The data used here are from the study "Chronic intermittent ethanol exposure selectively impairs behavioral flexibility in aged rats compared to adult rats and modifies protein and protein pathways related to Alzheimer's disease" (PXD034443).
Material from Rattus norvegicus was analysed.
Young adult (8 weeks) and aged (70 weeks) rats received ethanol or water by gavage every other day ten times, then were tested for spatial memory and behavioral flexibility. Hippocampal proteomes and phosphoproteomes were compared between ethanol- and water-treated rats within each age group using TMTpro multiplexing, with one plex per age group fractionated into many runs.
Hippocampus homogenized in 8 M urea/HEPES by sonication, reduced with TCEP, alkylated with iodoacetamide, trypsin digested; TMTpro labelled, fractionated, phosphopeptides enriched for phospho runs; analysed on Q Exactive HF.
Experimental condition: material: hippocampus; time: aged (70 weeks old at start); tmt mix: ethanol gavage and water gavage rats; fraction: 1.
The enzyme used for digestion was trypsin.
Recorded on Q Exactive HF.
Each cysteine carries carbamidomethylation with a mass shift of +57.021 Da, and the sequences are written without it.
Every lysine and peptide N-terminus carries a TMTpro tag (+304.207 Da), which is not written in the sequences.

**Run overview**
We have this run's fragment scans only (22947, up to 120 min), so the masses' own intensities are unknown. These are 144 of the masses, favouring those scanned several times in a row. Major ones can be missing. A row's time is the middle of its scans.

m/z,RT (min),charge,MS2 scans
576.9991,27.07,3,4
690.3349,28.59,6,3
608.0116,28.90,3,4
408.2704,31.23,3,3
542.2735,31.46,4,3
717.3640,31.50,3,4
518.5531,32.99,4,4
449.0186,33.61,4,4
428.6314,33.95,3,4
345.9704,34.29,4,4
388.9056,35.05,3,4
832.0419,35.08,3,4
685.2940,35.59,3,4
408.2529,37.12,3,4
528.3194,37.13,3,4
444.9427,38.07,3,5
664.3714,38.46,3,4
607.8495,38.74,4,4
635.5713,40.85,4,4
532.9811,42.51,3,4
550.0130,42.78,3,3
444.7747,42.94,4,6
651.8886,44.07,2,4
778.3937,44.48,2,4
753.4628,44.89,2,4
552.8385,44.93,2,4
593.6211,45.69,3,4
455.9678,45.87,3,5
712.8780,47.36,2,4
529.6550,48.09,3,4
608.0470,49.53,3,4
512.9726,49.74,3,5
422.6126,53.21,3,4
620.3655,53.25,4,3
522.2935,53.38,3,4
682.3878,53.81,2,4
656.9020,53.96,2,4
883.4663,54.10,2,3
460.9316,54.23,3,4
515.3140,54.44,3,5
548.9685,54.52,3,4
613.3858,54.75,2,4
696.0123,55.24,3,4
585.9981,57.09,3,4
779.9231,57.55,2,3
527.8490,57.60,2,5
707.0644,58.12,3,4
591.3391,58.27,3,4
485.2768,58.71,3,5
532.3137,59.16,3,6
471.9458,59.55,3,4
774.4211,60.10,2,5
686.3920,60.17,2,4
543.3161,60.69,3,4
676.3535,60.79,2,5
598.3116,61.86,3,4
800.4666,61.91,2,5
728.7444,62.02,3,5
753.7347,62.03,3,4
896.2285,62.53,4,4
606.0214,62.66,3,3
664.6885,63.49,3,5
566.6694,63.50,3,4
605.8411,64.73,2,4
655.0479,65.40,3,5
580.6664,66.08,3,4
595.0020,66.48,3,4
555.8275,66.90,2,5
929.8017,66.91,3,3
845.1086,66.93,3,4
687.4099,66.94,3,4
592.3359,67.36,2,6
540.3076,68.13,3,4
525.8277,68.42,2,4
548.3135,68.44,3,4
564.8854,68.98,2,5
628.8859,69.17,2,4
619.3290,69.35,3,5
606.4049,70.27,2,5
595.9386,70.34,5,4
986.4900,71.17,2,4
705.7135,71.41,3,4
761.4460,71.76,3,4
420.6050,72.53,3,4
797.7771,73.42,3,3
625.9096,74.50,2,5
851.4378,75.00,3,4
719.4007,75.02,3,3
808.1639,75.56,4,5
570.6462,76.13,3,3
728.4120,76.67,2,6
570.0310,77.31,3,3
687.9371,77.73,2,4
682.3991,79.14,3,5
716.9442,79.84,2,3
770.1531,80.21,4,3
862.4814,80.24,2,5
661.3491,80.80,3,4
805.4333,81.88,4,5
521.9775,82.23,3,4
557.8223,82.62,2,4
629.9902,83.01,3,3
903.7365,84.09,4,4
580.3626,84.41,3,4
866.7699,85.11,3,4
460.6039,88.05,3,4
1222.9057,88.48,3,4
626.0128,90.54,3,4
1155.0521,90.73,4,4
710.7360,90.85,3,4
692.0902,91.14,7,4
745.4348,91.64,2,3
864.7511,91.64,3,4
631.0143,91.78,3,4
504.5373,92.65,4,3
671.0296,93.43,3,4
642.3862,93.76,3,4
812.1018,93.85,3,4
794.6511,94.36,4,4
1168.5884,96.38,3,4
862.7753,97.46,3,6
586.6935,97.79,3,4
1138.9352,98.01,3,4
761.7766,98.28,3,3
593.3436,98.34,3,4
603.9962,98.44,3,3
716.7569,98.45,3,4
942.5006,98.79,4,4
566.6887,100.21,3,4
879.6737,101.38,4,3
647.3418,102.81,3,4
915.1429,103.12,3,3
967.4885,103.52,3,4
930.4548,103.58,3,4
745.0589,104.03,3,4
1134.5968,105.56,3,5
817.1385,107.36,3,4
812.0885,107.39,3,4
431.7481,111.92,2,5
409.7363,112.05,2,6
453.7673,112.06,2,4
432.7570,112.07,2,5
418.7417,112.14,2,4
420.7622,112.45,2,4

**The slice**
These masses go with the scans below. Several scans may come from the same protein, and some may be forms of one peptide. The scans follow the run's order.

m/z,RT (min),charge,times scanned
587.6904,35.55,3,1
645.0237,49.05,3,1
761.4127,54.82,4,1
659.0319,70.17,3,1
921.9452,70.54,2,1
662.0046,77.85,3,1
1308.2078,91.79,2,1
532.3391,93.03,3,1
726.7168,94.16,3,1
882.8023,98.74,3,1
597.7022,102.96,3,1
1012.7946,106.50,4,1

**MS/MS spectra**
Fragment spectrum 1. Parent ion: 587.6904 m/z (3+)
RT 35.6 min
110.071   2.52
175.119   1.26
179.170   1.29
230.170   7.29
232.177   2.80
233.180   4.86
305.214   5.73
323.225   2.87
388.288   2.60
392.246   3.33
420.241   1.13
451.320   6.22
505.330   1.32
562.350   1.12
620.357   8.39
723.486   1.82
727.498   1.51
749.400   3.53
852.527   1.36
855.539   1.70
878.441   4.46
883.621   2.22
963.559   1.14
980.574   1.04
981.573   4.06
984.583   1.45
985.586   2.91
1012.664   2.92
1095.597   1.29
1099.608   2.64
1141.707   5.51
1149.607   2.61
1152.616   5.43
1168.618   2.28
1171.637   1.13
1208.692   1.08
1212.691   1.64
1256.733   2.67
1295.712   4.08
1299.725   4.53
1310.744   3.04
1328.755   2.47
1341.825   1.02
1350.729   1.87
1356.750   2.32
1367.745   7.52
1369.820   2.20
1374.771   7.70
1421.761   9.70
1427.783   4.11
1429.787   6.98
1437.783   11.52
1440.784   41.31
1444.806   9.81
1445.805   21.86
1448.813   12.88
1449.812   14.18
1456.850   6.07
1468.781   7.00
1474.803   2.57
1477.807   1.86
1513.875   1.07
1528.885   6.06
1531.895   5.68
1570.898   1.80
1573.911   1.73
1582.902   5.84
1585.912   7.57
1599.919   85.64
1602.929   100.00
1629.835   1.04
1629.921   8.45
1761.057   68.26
Matches:
* SLDEEKK [high, 90%]
Protein: Dystonin (Dst, A0A8I5ZQD4)
Peak assignments: 305.214 is tag ion | 392.246 is b1 | 451.320 is y1 | 505.330 is b2 | 562.350 is y4-18(2+) | 620.357 is b3 | 749.400 is b4 | 878.441 is b5 | 883.621 is y2 | 1012.664 is y3 | 1141.707 is y4 | 1256.733 is y5 | 1310.744 is b6 | 1369.820 is y6 | 1761.057 is p

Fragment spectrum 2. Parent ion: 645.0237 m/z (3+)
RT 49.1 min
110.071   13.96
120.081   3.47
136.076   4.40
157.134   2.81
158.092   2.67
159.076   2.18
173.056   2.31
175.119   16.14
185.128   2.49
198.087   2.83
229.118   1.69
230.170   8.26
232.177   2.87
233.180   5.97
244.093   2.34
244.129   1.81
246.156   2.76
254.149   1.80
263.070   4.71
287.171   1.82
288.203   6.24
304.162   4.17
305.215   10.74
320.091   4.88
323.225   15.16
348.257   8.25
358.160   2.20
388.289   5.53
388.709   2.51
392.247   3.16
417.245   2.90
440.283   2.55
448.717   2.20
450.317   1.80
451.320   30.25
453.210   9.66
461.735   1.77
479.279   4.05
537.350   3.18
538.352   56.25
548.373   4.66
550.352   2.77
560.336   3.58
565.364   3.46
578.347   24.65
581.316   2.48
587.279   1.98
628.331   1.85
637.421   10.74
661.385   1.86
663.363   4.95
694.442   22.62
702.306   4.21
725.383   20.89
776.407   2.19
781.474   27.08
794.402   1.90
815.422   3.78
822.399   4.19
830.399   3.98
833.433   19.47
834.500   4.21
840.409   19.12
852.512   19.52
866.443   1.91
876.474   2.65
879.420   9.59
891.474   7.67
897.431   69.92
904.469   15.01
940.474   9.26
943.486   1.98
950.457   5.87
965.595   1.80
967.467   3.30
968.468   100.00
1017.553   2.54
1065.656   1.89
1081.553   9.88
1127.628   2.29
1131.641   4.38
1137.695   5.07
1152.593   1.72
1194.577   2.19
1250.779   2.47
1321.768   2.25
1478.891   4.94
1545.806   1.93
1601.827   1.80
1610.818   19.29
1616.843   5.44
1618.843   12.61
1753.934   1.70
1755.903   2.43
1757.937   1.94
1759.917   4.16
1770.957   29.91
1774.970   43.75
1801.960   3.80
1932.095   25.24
Matches:
* SSVM[Oxidation]DGAIASGVSK [very high, 99%]
Protein: WD repeat domain 20 (Wdr20, A0A8I6A891)
Peak assignments: 157.134 is internal-AI-28 | 159.076 is internal-AS | 173.056 is internal-DG | 185.128 is internal-AI | 244.093 is internal-DGA | 244.129 is internal-SGV | 263.070 is internal-M[Oxidation]D | 305.215 is tag ion | 320.091 is internal-M[Oxidation]DG | 392.247 is b1 | 451.320 is y1 | 479.279 is b2 | 538.352 is y2 | 550.352 is a3 | 560.336 is b3-18 | 578.347 is b3 | 637.421 is y3 | 661.385 is b4-64 | 694.442 is y4 | 725.383 is b4 | 776.407 is b5-64 | 781.474 is y5 | 822.399 is b5-18 | 833.433 is b6-64 | 834.500 is y6-18 | 840.409 is b5 | 852.512 is y6 | 879.420 is b6-18 | 897.431 is b6 | 904.469 is b7-64 | 940.474 is a7 | 950.457 is b7-18 | 965.595 is y7 | 968.468 is b7 | 1017.553 is b8-64 | 1081.553 is b8 | 1152.593 is b9

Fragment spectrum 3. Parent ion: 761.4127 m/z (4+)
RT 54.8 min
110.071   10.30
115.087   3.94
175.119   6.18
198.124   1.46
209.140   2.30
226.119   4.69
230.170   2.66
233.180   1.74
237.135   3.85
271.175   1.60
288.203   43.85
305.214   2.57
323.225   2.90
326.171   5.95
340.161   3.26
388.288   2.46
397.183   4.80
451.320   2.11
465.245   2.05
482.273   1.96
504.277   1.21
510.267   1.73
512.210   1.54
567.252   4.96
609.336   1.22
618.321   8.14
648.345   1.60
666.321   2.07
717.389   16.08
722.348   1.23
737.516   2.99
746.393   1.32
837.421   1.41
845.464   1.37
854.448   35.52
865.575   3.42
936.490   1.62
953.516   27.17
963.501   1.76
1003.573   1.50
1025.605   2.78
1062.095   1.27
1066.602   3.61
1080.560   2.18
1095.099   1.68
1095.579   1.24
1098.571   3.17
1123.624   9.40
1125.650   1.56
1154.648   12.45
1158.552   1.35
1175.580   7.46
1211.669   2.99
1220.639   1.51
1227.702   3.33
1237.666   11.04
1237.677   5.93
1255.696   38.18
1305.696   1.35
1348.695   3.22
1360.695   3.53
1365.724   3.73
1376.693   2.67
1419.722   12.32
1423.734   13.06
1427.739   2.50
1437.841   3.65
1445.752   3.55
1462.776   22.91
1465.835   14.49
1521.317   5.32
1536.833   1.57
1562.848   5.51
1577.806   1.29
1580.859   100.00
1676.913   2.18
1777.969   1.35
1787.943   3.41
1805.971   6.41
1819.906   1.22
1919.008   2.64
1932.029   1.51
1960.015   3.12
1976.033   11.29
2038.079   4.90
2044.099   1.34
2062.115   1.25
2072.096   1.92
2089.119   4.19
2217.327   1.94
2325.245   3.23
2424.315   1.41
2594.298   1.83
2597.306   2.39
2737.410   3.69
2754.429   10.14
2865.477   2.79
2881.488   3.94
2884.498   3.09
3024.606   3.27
Matches:
* KQCETPLDPQNGIVHVNTDIR [very high, 99%]
Protein: Complement component receptor 1-like protein (Cr1l, Q63135)
Peak assignments: 110.071 is imm. H | 175.119 is y1 | 198.124 is internal-PQ-28 | 209.140 is internal-VH-28 | 226.119 is internal-PQ | 237.135 is internal-VH | 271.175 is y2-17 | 288.203 is y2 | 305.214 is tag ion | 326.171 is internal-PLD | 340.161 is internal-PQN | 397.183 is internal-PQNG | 504.277 is y4 | 510.267 is internal-PQNGI | 609.336 is internal-PQNGIV | 618.321 is y5 | 717.389 is y6 | 737.516 is b1 | 837.421 is y7-17 | 854.448 is y7 | 865.575 is b2 | 936.490 is y8-17 | 953.516 is y8 | 1025.605 is b3 | 1066.602 is y9 | 1095.099 is b14(2+) | 1123.624 is y10 | 1154.648 is b4 | 1220.639 is y11-17 | 1227.702 is a5 | 1237.666 is y11 | 1237.677 is b5-18 | 1255.696 is b5 | 1348.695 is y12-17 | 1365.724 is y12 | 1437.841 is a7 | 1445.752 is y13-17 | 1462.776 is y13 | 1465.835 is b7 | 1562.848 is b8-18 | 1577.806 is y14 | 1580.859 is b8 | 1777.969 is a10 | 1787.943 is y16 | 1805.971 is b10 | 1960.015 is b12-17 | 2072.096 is b13-18 | 2737.410 is b19-18

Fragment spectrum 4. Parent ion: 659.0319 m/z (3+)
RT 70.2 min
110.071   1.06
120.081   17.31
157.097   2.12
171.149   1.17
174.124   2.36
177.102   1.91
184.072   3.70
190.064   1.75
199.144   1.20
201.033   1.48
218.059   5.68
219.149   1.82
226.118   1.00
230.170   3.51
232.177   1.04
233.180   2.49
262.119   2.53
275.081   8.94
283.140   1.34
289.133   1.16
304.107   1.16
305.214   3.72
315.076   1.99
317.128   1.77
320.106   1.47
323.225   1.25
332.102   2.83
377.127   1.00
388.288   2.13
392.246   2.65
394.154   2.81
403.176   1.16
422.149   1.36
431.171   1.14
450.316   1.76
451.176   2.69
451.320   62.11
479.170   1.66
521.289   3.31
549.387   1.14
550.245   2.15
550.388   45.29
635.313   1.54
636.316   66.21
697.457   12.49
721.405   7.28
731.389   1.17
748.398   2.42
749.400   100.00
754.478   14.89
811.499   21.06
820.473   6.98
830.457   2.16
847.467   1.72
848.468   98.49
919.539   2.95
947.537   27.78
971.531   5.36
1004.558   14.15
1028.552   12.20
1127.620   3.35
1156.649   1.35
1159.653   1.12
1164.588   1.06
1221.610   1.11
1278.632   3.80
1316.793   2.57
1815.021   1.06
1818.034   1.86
Matches:
* SEDIVVGCGGFVK [very high, 99%]
Protein: Nodal modulator 1 (Nomo1, D3ZSA9)
Peak assignments: 120.081 is imm. F | 157.097 is internal-VG | 171.149 is internal-VV-28 | 190.064 is internal-GC-28 | 199.144 is internal-VV | 218.059 is internal-GC | 262.119 is internal-GGF | 275.081 is internal-GCG | 305.214 is tag ion | 317.128 is internal-VGC | 332.102 is internal-GCGG | 392.246 is b1 | 422.149 is internal-CGGF | 451.320 is y1 | 521.289 is b2 | 550.388 is y2 | 636.316 is b3 | 697.457 is y3 | 721.405 is a4 | 731.389 is b4-18 | 749.400 is b4 | 754.478 is y4 | 811.499 is y5 | 820.473 is a5 | 830.457 is b5-18 | 848.468 is b5 | 919.539 is a6 | 947.537 is b6 | 971.531 is y6 | 1004.558 is b7 | 1028.552 is y7 | 1127.620 is y8 | 1164.588 is b8 | 1221.610 is b9 | 1278.632 is b10

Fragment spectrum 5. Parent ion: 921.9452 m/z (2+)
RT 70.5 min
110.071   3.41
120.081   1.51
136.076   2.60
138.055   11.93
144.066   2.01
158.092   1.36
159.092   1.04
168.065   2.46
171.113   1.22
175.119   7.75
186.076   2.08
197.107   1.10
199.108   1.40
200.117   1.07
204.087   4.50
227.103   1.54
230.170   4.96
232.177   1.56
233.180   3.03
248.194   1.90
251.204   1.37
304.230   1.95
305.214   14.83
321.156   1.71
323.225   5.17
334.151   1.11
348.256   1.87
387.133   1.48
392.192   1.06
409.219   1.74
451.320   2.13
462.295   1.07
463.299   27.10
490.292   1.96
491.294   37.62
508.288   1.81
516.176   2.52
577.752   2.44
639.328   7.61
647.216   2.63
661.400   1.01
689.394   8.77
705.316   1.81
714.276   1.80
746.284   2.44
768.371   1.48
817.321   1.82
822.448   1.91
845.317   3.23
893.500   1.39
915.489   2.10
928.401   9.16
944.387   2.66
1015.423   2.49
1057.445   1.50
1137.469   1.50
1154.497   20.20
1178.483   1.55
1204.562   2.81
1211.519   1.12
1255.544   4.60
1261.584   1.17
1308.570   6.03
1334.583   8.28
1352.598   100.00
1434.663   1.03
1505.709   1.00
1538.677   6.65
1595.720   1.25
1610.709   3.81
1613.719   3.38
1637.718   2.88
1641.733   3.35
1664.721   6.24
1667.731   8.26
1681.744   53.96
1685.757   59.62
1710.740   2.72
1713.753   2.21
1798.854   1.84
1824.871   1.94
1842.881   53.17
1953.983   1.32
Matches:
* WPTPECEMVAYR [very high, 99%]
Protein: Zyg-11 family member B, cell cycle regulator (Zyg11b, F1M8P2)
Peak assignments: 136.076 is imm. Y | 158.092 is y1-17 | 159.092 is imm. W | 171.113 is internal-VA | 175.119 is y1 | 199.108 is internal-PT | 227.103 is internal-PE | 305.214 is tag ion | 321.156 is y2-17 | 387.133 is internal-PEC | 392.192 is y3-17 | 409.219 is y3 | 463.299 is a1 | 491.294 is b1 | 508.288 is y4 | 516.176 is internal-PECE | 577.752 is y9(2+) | 639.328 is y5 | 647.216 is internal-PECEM | 661.400 is a3 | 689.394 is b3 | 714.276 is internal-PTPECE | 746.284 is internal-PECEMV | 768.371 is y6 | 915.489 is b5 | 928.401 is y7 | 1057.445 is y8 | 1137.469 is y9-17 | 1154.497 is y9 | 1204.562 is b7 | 1255.544 is y10 | 1334.583 is y11-18 | 1352.598 is y11 | 1434.663 is b9 | 1505.709 is b10 | 1842.881 is p

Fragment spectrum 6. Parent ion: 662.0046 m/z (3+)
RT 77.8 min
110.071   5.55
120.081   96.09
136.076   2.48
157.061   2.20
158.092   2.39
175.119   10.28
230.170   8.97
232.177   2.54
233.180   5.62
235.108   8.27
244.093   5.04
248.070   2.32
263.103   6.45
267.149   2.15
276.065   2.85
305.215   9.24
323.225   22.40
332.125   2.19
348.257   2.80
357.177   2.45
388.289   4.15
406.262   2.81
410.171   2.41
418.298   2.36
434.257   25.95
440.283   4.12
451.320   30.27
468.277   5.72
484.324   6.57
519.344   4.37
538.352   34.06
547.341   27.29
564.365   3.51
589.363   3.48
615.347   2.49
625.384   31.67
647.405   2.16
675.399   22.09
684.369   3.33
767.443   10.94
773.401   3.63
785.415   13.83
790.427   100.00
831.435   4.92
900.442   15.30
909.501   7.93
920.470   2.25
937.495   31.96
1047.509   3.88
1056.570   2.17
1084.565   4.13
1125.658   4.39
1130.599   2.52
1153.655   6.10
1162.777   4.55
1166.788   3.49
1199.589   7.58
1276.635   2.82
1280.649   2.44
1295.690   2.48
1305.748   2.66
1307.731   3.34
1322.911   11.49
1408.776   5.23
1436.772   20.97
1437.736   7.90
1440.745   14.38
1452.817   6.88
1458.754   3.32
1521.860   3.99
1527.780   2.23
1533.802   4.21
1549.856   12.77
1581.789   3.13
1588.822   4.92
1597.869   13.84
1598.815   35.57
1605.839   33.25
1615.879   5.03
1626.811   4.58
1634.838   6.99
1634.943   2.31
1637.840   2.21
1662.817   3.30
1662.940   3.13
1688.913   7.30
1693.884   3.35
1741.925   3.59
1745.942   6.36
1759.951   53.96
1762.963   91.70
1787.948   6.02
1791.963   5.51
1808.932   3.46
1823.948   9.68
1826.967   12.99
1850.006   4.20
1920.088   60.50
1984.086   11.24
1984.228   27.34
Matches:
* EIQDFFDCSSK [very high, 99%]
Protein: Coiled-coil-helix-coiled-coil-helix domain containing 1 (Chchd1, A6KKP9)
Peak assignments: 120.081 is imm. F | 305.215 is tag ion | 357.177 is internal-IQD | 406.262 is a1 | 410.171 is internal-DFF | 434.257 is b1 | 451.320 is y1 | 519.344 is a2 | 538.352 is y2 | 547.341 is b2 | 625.384 is y3 | 647.405 is a3 | 675.399 is b3 | 773.401 is b4-17 | 785.415 is y4 | 790.427 is b4 | 900.442 is y5 | 909.501 is a5 | 920.470 is b5-17 | 937.495 is b5 | 1047.509 is y6 | 1056.570 is a6 | 1084.565 is b6 | 1199.589 is b7

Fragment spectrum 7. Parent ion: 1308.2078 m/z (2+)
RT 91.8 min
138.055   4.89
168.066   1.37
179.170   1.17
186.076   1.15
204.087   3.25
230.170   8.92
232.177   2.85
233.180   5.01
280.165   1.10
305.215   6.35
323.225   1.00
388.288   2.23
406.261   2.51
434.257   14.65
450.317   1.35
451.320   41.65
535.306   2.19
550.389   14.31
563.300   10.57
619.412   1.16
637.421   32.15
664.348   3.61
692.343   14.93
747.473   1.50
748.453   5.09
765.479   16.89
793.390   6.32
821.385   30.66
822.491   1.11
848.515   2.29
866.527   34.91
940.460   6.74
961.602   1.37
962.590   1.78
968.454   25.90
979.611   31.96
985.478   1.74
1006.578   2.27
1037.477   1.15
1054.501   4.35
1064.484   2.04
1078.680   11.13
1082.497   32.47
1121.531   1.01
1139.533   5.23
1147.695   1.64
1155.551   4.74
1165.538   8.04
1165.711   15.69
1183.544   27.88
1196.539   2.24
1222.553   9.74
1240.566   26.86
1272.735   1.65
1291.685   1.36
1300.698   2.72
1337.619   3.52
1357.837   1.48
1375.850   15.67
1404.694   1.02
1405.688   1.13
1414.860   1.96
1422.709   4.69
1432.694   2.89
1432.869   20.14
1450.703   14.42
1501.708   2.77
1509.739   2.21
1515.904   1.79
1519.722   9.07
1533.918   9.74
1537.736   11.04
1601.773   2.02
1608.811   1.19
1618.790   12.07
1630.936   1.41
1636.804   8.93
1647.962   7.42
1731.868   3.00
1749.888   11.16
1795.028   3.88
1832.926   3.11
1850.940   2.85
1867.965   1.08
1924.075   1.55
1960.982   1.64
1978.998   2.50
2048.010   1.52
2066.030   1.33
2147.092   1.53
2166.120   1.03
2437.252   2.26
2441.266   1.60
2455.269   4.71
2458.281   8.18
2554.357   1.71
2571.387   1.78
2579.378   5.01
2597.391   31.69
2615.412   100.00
Matches:
* EEEEFNTGPLSVLTQSVK [very high, 99%]
Protein: snRNP core protein D2 (Snrpd2, A0ABK0LAP5)
Peak assignments: 305.215 is tag ion | 406.261 is a1 | 434.257 is b1 | 451.320 is y1 | 535.306 is a2 | 550.389 is y2 | 563.300 is b2 | 619.412 is y3-18 | 637.421 is y3 | 664.348 is a3 | 692.343 is b3 | 747.473 is y4-18 | 748.453 is y4-17 | 765.479 is y4 | 793.390 is a4 | 821.385 is b4 | 848.515 is y5-18 | 866.527 is y5 | 940.460 is a5 | 961.602 is y6-18 | 962.590 is y6-17 | 968.454 is b5 | 979.611 is y6 | 1054.501 is a6 | 1064.484 is b6-18 | 1078.680 is y7 | 1082.497 is b6 | 1147.695 is y8-18 | 1155.551 is a7 | 1165.538 is b7-18 | 1165.711 is y8 | 1183.544 is b7 | 1222.553 is b8-18 | 1240.566 is b8 | 1337.619 is b9 | 1357.837 is y10-18 | 1375.850 is y10 | 1414.860 is y11-18 | 1422.709 is a10 | 1432.694 is b10-18 | 1432.869 is y11 | 1450.703 is b10 | 1509.739 is a11 | 1515.904 is y12-18 | 1519.722 is b11-18 | 1533.918 is y12 | 1537.736 is b11 | 1608.811 is a12 | 1618.790 is b12-18 | 1630.936 is y13-17 | 1636.804 is b12 | 1647.962 is y13 | 1731.868 is b13-18 | 1749.888 is b13 | 1795.028 is y14 | 1832.926 is b14-18 | 1850.940 is b14 | 1924.075 is y15 | 1960.982 is b15-18 | 1978.998 is b15 | 2048.010 is b16-18 | 2066.030 is b16 | 2147.092 is b17-18 | 2615.412 is p

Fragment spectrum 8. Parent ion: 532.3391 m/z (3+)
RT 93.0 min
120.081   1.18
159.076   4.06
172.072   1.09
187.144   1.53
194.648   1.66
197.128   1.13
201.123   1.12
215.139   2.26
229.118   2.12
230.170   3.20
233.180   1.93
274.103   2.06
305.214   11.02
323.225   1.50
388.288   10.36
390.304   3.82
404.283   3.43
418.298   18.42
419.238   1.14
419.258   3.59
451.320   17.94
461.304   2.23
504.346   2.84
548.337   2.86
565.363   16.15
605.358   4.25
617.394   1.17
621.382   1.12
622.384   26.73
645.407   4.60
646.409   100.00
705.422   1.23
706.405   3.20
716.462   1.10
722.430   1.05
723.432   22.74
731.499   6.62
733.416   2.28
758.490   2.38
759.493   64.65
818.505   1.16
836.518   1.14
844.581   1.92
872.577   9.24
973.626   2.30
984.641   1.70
Matches:
* LIDLLTGNK [very high, 99%]
Protein: Sterile alpha motif domain containing 9 (Samd9, A0A0G2JVW6)
Peak assignments: 159.076 is internal-TG | 172.072 is internal-GN | 187.144 is internal-LT-28 | 197.128 is internal-LT-18 | 201.123 is internal-ID-28 | 215.139 is internal-LT | 229.118 is internal-ID | 305.214 is tag ion | 390.304 is a1 | 418.298 is b1 | 451.320 is y1 | 548.337 is y2-17 | 565.363 is y2 | 605.358 is y3-17 | 622.384 is y3 | 646.409 is b3 | 705.422 is y4-18 | 706.405 is y4-17 | 723.432 is y4 | 731.499 is a4 | 759.493 is b4 | 818.505 is y5-18 | 836.518 is y5 | 844.581 is a5 | 872.577 is b5 | 973.626 is b6

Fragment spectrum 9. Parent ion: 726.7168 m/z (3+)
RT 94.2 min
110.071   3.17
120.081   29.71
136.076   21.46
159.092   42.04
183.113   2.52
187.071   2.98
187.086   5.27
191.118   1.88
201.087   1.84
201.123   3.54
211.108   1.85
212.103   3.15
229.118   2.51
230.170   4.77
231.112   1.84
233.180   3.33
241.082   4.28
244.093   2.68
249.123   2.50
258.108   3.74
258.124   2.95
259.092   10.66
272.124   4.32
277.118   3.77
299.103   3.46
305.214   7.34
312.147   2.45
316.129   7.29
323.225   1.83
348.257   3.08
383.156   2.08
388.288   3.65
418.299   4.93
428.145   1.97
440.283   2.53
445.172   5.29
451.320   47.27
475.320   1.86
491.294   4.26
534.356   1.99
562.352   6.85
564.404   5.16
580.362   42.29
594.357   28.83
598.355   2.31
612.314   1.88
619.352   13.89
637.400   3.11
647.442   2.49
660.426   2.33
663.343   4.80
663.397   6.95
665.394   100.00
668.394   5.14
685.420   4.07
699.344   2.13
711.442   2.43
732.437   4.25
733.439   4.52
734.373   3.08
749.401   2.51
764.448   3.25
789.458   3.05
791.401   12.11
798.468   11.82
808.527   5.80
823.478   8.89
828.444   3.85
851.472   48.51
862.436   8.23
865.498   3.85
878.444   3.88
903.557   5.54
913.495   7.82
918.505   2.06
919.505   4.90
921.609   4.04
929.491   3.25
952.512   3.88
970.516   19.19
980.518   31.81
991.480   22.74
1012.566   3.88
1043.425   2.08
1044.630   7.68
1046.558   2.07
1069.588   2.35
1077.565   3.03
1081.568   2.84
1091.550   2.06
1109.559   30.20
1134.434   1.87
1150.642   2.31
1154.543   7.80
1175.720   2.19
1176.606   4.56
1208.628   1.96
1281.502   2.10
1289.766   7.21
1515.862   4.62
Matches:
* FAAAWEEVGDAFEK [very high, 99%]
Protein: Coatomer subunit gamma (Copg2, A0ABK0L4I3)
Peak assignments: 120.081 is imm. F | 159.092 is imm. W | 187.071 is internal-DA | 201.123 is internal-EV-28 | 211.108 is internal-EV-18 | 229.118 is internal-EV | 241.082 is internal-EE-18 | 244.093 is internal-GDA | 249.123 is internal-FE-28 | 258.124 is internal-AW | 259.092 is internal-EE | 272.124 is internal-VGD | 277.118 is internal-FE | 305.214 is tag ion | 316.129 is internal-WE | 445.172 is internal-WEE | 451.320 is y1 | 562.352 is y2-18 | 580.362 is y2 | 594.357 is b3 | 637.400 is a4 | 665.394 is b4 | 798.468 is y4 | 823.478 is a5 | 851.472 is b5 | 913.495 is y5 | 952.512 is y6-18 | 970.516 is y6 | 980.518 is b6 | 1069.588 is y7 | 1081.568 is a7 | 1091.550 is b7-18 | 1109.559 is b7 | 1208.628 is b8

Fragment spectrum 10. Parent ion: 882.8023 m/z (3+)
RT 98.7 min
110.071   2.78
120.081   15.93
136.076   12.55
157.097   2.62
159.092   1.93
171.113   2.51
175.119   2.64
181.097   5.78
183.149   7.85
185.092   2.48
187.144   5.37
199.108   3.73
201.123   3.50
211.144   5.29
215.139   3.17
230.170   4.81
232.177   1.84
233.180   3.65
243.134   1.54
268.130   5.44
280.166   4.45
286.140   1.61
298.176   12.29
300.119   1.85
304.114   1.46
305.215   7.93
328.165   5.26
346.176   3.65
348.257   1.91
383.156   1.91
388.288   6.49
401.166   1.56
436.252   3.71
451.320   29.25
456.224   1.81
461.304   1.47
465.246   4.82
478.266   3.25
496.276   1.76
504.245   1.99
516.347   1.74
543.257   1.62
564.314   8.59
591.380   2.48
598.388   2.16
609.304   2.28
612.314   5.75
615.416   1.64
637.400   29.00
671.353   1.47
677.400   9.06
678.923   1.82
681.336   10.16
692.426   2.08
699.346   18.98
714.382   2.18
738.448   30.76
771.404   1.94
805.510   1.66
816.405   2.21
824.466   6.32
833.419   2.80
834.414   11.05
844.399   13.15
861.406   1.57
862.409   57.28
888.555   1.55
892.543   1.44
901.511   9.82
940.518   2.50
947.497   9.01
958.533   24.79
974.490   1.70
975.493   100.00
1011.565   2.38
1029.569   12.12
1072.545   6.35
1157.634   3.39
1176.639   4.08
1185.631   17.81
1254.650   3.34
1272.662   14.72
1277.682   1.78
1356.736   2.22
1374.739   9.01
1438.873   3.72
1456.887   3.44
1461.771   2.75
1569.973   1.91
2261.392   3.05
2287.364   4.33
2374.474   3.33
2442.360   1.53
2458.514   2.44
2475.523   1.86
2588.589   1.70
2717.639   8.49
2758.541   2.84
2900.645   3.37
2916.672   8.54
Matches:
* CFSYLPISPTFAGYTWK [very high, 99%]
Protein: Solute carrier family 23 member 2 (Slc23a2, Q9WTW8)
Peak assignments: 120.081 is imm. F | 136.076 is imm. Y | 157.097 is internal-SP-28 | 159.092 is imm. W | 171.113 is internal-PT-28 | 181.097 is internal-PT-18 | 183.149 is internal-LP-28 | 185.092 is internal-SP | 199.108 is internal-PT | 201.123 is internal-IS | 211.144 is internal-LP | 268.130 is internal-SPT-18 | 280.166 is internal-PIS-18 | 286.140 is internal-SPT | 298.176 is internal-PIS | 305.215 is tag ion | 328.165 is internal-PTF-18 | 346.176 is internal-PTF | 451.320 is y1 | 465.246 is b1 | 496.276 is internal-PISPT | 612.314 is b2 | 637.400 is y2 | 671.353 is a3 | 681.336 is b3-18 | 699.346 is b3 | 738.448 is y3 | 834.414 is a4 | 844.399 is b4-18 | 862.409 is b4 | 901.511 is y4 | 940.518 is y5-18 | 947.497 is a5 | 958.533 is y5 | 975.493 is b5 | 1011.565 is y6-18 | 1029.569 is y6 | 1072.545 is b6 | 1157.634 is a7 | 1176.639 is y7 | 1185.631 is b7 | 1254.650 is b8-18 | 1272.662 is b8 | 1277.682 is y8 | 1356.736 is y9-18 | 1374.739 is y9 | 1461.771 is y10

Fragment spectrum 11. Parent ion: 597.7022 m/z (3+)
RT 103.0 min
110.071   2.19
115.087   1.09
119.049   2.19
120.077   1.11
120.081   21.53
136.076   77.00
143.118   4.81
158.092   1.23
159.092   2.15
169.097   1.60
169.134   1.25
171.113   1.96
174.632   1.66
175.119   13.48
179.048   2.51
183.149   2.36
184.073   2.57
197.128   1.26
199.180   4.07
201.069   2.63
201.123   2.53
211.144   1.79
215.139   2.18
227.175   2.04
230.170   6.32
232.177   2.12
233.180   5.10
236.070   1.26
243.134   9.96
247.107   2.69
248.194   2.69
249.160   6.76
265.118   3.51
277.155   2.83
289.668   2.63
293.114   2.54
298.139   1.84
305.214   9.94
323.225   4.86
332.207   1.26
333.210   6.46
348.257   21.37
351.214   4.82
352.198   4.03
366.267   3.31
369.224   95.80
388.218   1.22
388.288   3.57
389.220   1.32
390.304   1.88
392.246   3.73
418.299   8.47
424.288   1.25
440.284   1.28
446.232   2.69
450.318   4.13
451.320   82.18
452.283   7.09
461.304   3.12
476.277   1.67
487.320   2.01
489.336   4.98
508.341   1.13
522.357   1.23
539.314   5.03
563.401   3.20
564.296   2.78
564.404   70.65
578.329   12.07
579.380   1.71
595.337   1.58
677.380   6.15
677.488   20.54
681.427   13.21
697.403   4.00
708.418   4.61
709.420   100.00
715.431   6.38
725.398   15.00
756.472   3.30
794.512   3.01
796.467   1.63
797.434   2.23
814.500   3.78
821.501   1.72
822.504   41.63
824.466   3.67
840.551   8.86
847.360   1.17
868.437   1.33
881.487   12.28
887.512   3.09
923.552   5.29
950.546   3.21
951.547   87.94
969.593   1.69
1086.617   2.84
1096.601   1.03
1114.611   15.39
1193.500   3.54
Matches:
* FSGLLEYLIK [very high, 99%]
Protein: Sterile alpha motif domain containing 9 (Samd9, A0A0G2JVW6)
Peak assignments: 120.081 is imm. F | 136.076 is imm. Y | 143.118 is internal-GL-28 | 171.113 is internal-GL | 199.180 is internal-LL-28 | 215.139 is internal-LE-28 | 227.175 is internal-LL | 243.134 is internal-LE | 249.160 is internal-YL-28 | 265.118 is internal-EY-28 | 277.155 is internal-YL | 293.114 is internal-EY | 305.214 is tag ion | 424.288 is a1 | 451.320 is y1 | 452.283 is b1 | 539.314 is b2 | 564.404 is y2 | 578.329 is b3-18 | 677.488 is y3 | 681.427 is a4 | 709.420 is b4 | 794.512 is a5 | 822.504 is b5 | 840.551 is y4 | 923.552 is a6 | 951.547 is b6 | 969.593 is y5 | 1086.617 is a7 | 1096.601 is b7-18 | 1114.611 is b7

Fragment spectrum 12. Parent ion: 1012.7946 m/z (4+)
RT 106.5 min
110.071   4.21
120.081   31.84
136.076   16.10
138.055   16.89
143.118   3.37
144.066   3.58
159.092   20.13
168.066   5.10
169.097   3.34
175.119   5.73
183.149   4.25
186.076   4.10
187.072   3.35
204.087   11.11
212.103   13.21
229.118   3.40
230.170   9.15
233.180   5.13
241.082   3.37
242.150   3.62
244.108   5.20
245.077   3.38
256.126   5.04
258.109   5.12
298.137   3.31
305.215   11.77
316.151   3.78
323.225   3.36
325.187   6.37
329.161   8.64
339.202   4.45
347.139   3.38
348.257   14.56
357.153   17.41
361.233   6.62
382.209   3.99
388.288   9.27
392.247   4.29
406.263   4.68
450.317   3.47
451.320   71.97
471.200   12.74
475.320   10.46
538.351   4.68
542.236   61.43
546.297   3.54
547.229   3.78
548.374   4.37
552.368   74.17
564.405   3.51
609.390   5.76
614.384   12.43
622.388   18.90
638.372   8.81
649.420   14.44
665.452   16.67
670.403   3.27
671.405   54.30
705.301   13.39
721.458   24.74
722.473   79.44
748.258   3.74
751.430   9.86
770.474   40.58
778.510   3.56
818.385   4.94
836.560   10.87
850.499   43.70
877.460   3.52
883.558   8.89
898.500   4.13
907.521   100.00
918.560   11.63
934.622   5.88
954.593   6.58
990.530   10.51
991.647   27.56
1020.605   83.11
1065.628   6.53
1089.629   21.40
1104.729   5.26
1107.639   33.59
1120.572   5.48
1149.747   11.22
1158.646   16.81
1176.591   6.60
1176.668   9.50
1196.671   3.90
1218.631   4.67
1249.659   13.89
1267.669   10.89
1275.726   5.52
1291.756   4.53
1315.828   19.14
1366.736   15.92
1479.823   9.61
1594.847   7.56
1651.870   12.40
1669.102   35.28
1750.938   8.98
Matches:
* GIFVEGLSCVLDGVFGTGNGSTSSSPNIGVLGITK [very high, 99%]
Protein: Solute carrier family 23 member 2 (Slc23a2, Q9WTW8)
Peak assignments: 120.081 is imm. F | 187.072 is internal-EG | 212.103 is internal-PN | 229.118 is internal-VE | 305.215 is tag ion | 325.187 is internal-PNI | 347.139 is internal-SCV | 382.209 is internal-PNIG | 451.320 is y1 | 475.320 is b2 | 552.368 is y2 | 622.388 is b3 | 665.452 is y3 | 721.458 is b4 | 722.473 is y4 | 850.499 is b5 | 907.521 is b6 | 934.622 is y6 | 991.647 is y7 | 1020.605 is b7 | 1089.629 is b8-18 | 1104.729 is y8 | 1107.639 is b8 | 1249.659 is b9-18 | 1267.669 is b9 | 1315.828 is y10 | 1366.736 is b10 | 1479.823 is b11 | 1594.847 is b12 | 1651.870 is b13 | 1750.938 is b14

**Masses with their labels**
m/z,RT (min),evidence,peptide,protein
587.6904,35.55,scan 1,SLDEEKK,Dst
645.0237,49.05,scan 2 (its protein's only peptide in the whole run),SSVM[Oxidation]DGAIASGVSK,Wdr20 (rests on one peptide)
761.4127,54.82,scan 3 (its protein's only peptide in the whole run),KQCETPLDPQNGIVHVNTDIR,Cr1l (rests on one peptide)
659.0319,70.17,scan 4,SEDIVVGCGGFVK,Nomo1
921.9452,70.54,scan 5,WPTPECEMVAYR,Zyg11b
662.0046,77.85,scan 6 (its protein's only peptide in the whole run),EIQDFFDCSSK,Chchd1 (rests on one peptide)
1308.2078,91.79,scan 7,EEEEFNTGPLSVLTQSVK,Snrpd2
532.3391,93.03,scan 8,LIDLLTGNK,Samd9
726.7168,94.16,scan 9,FAAAWEEVGDAFEK,Copg2
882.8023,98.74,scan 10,CFSYLPISPTFAGYTWK,Slc23a2
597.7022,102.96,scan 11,FSGLLEYLIK,Samd9
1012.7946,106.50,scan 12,GIFVEGLSCVLDGVFGTGNGSTSSSPNIGVLGITK,Slc23a2

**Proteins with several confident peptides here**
- Scans 8 and 11: 2 peptides of Sterile alpha motif domain containing 9 (Samd9, A0A0G2JVW6). These scans cover residues 400-408 and 1348-1357 of its 1593 residues.
- Scans 10 and 12: 2 peptides of Solute carrier family 23 member 2 (Slc23a2, Q9WTW8). These scans cover residues 415-449 and 612-628 of its 647 residues.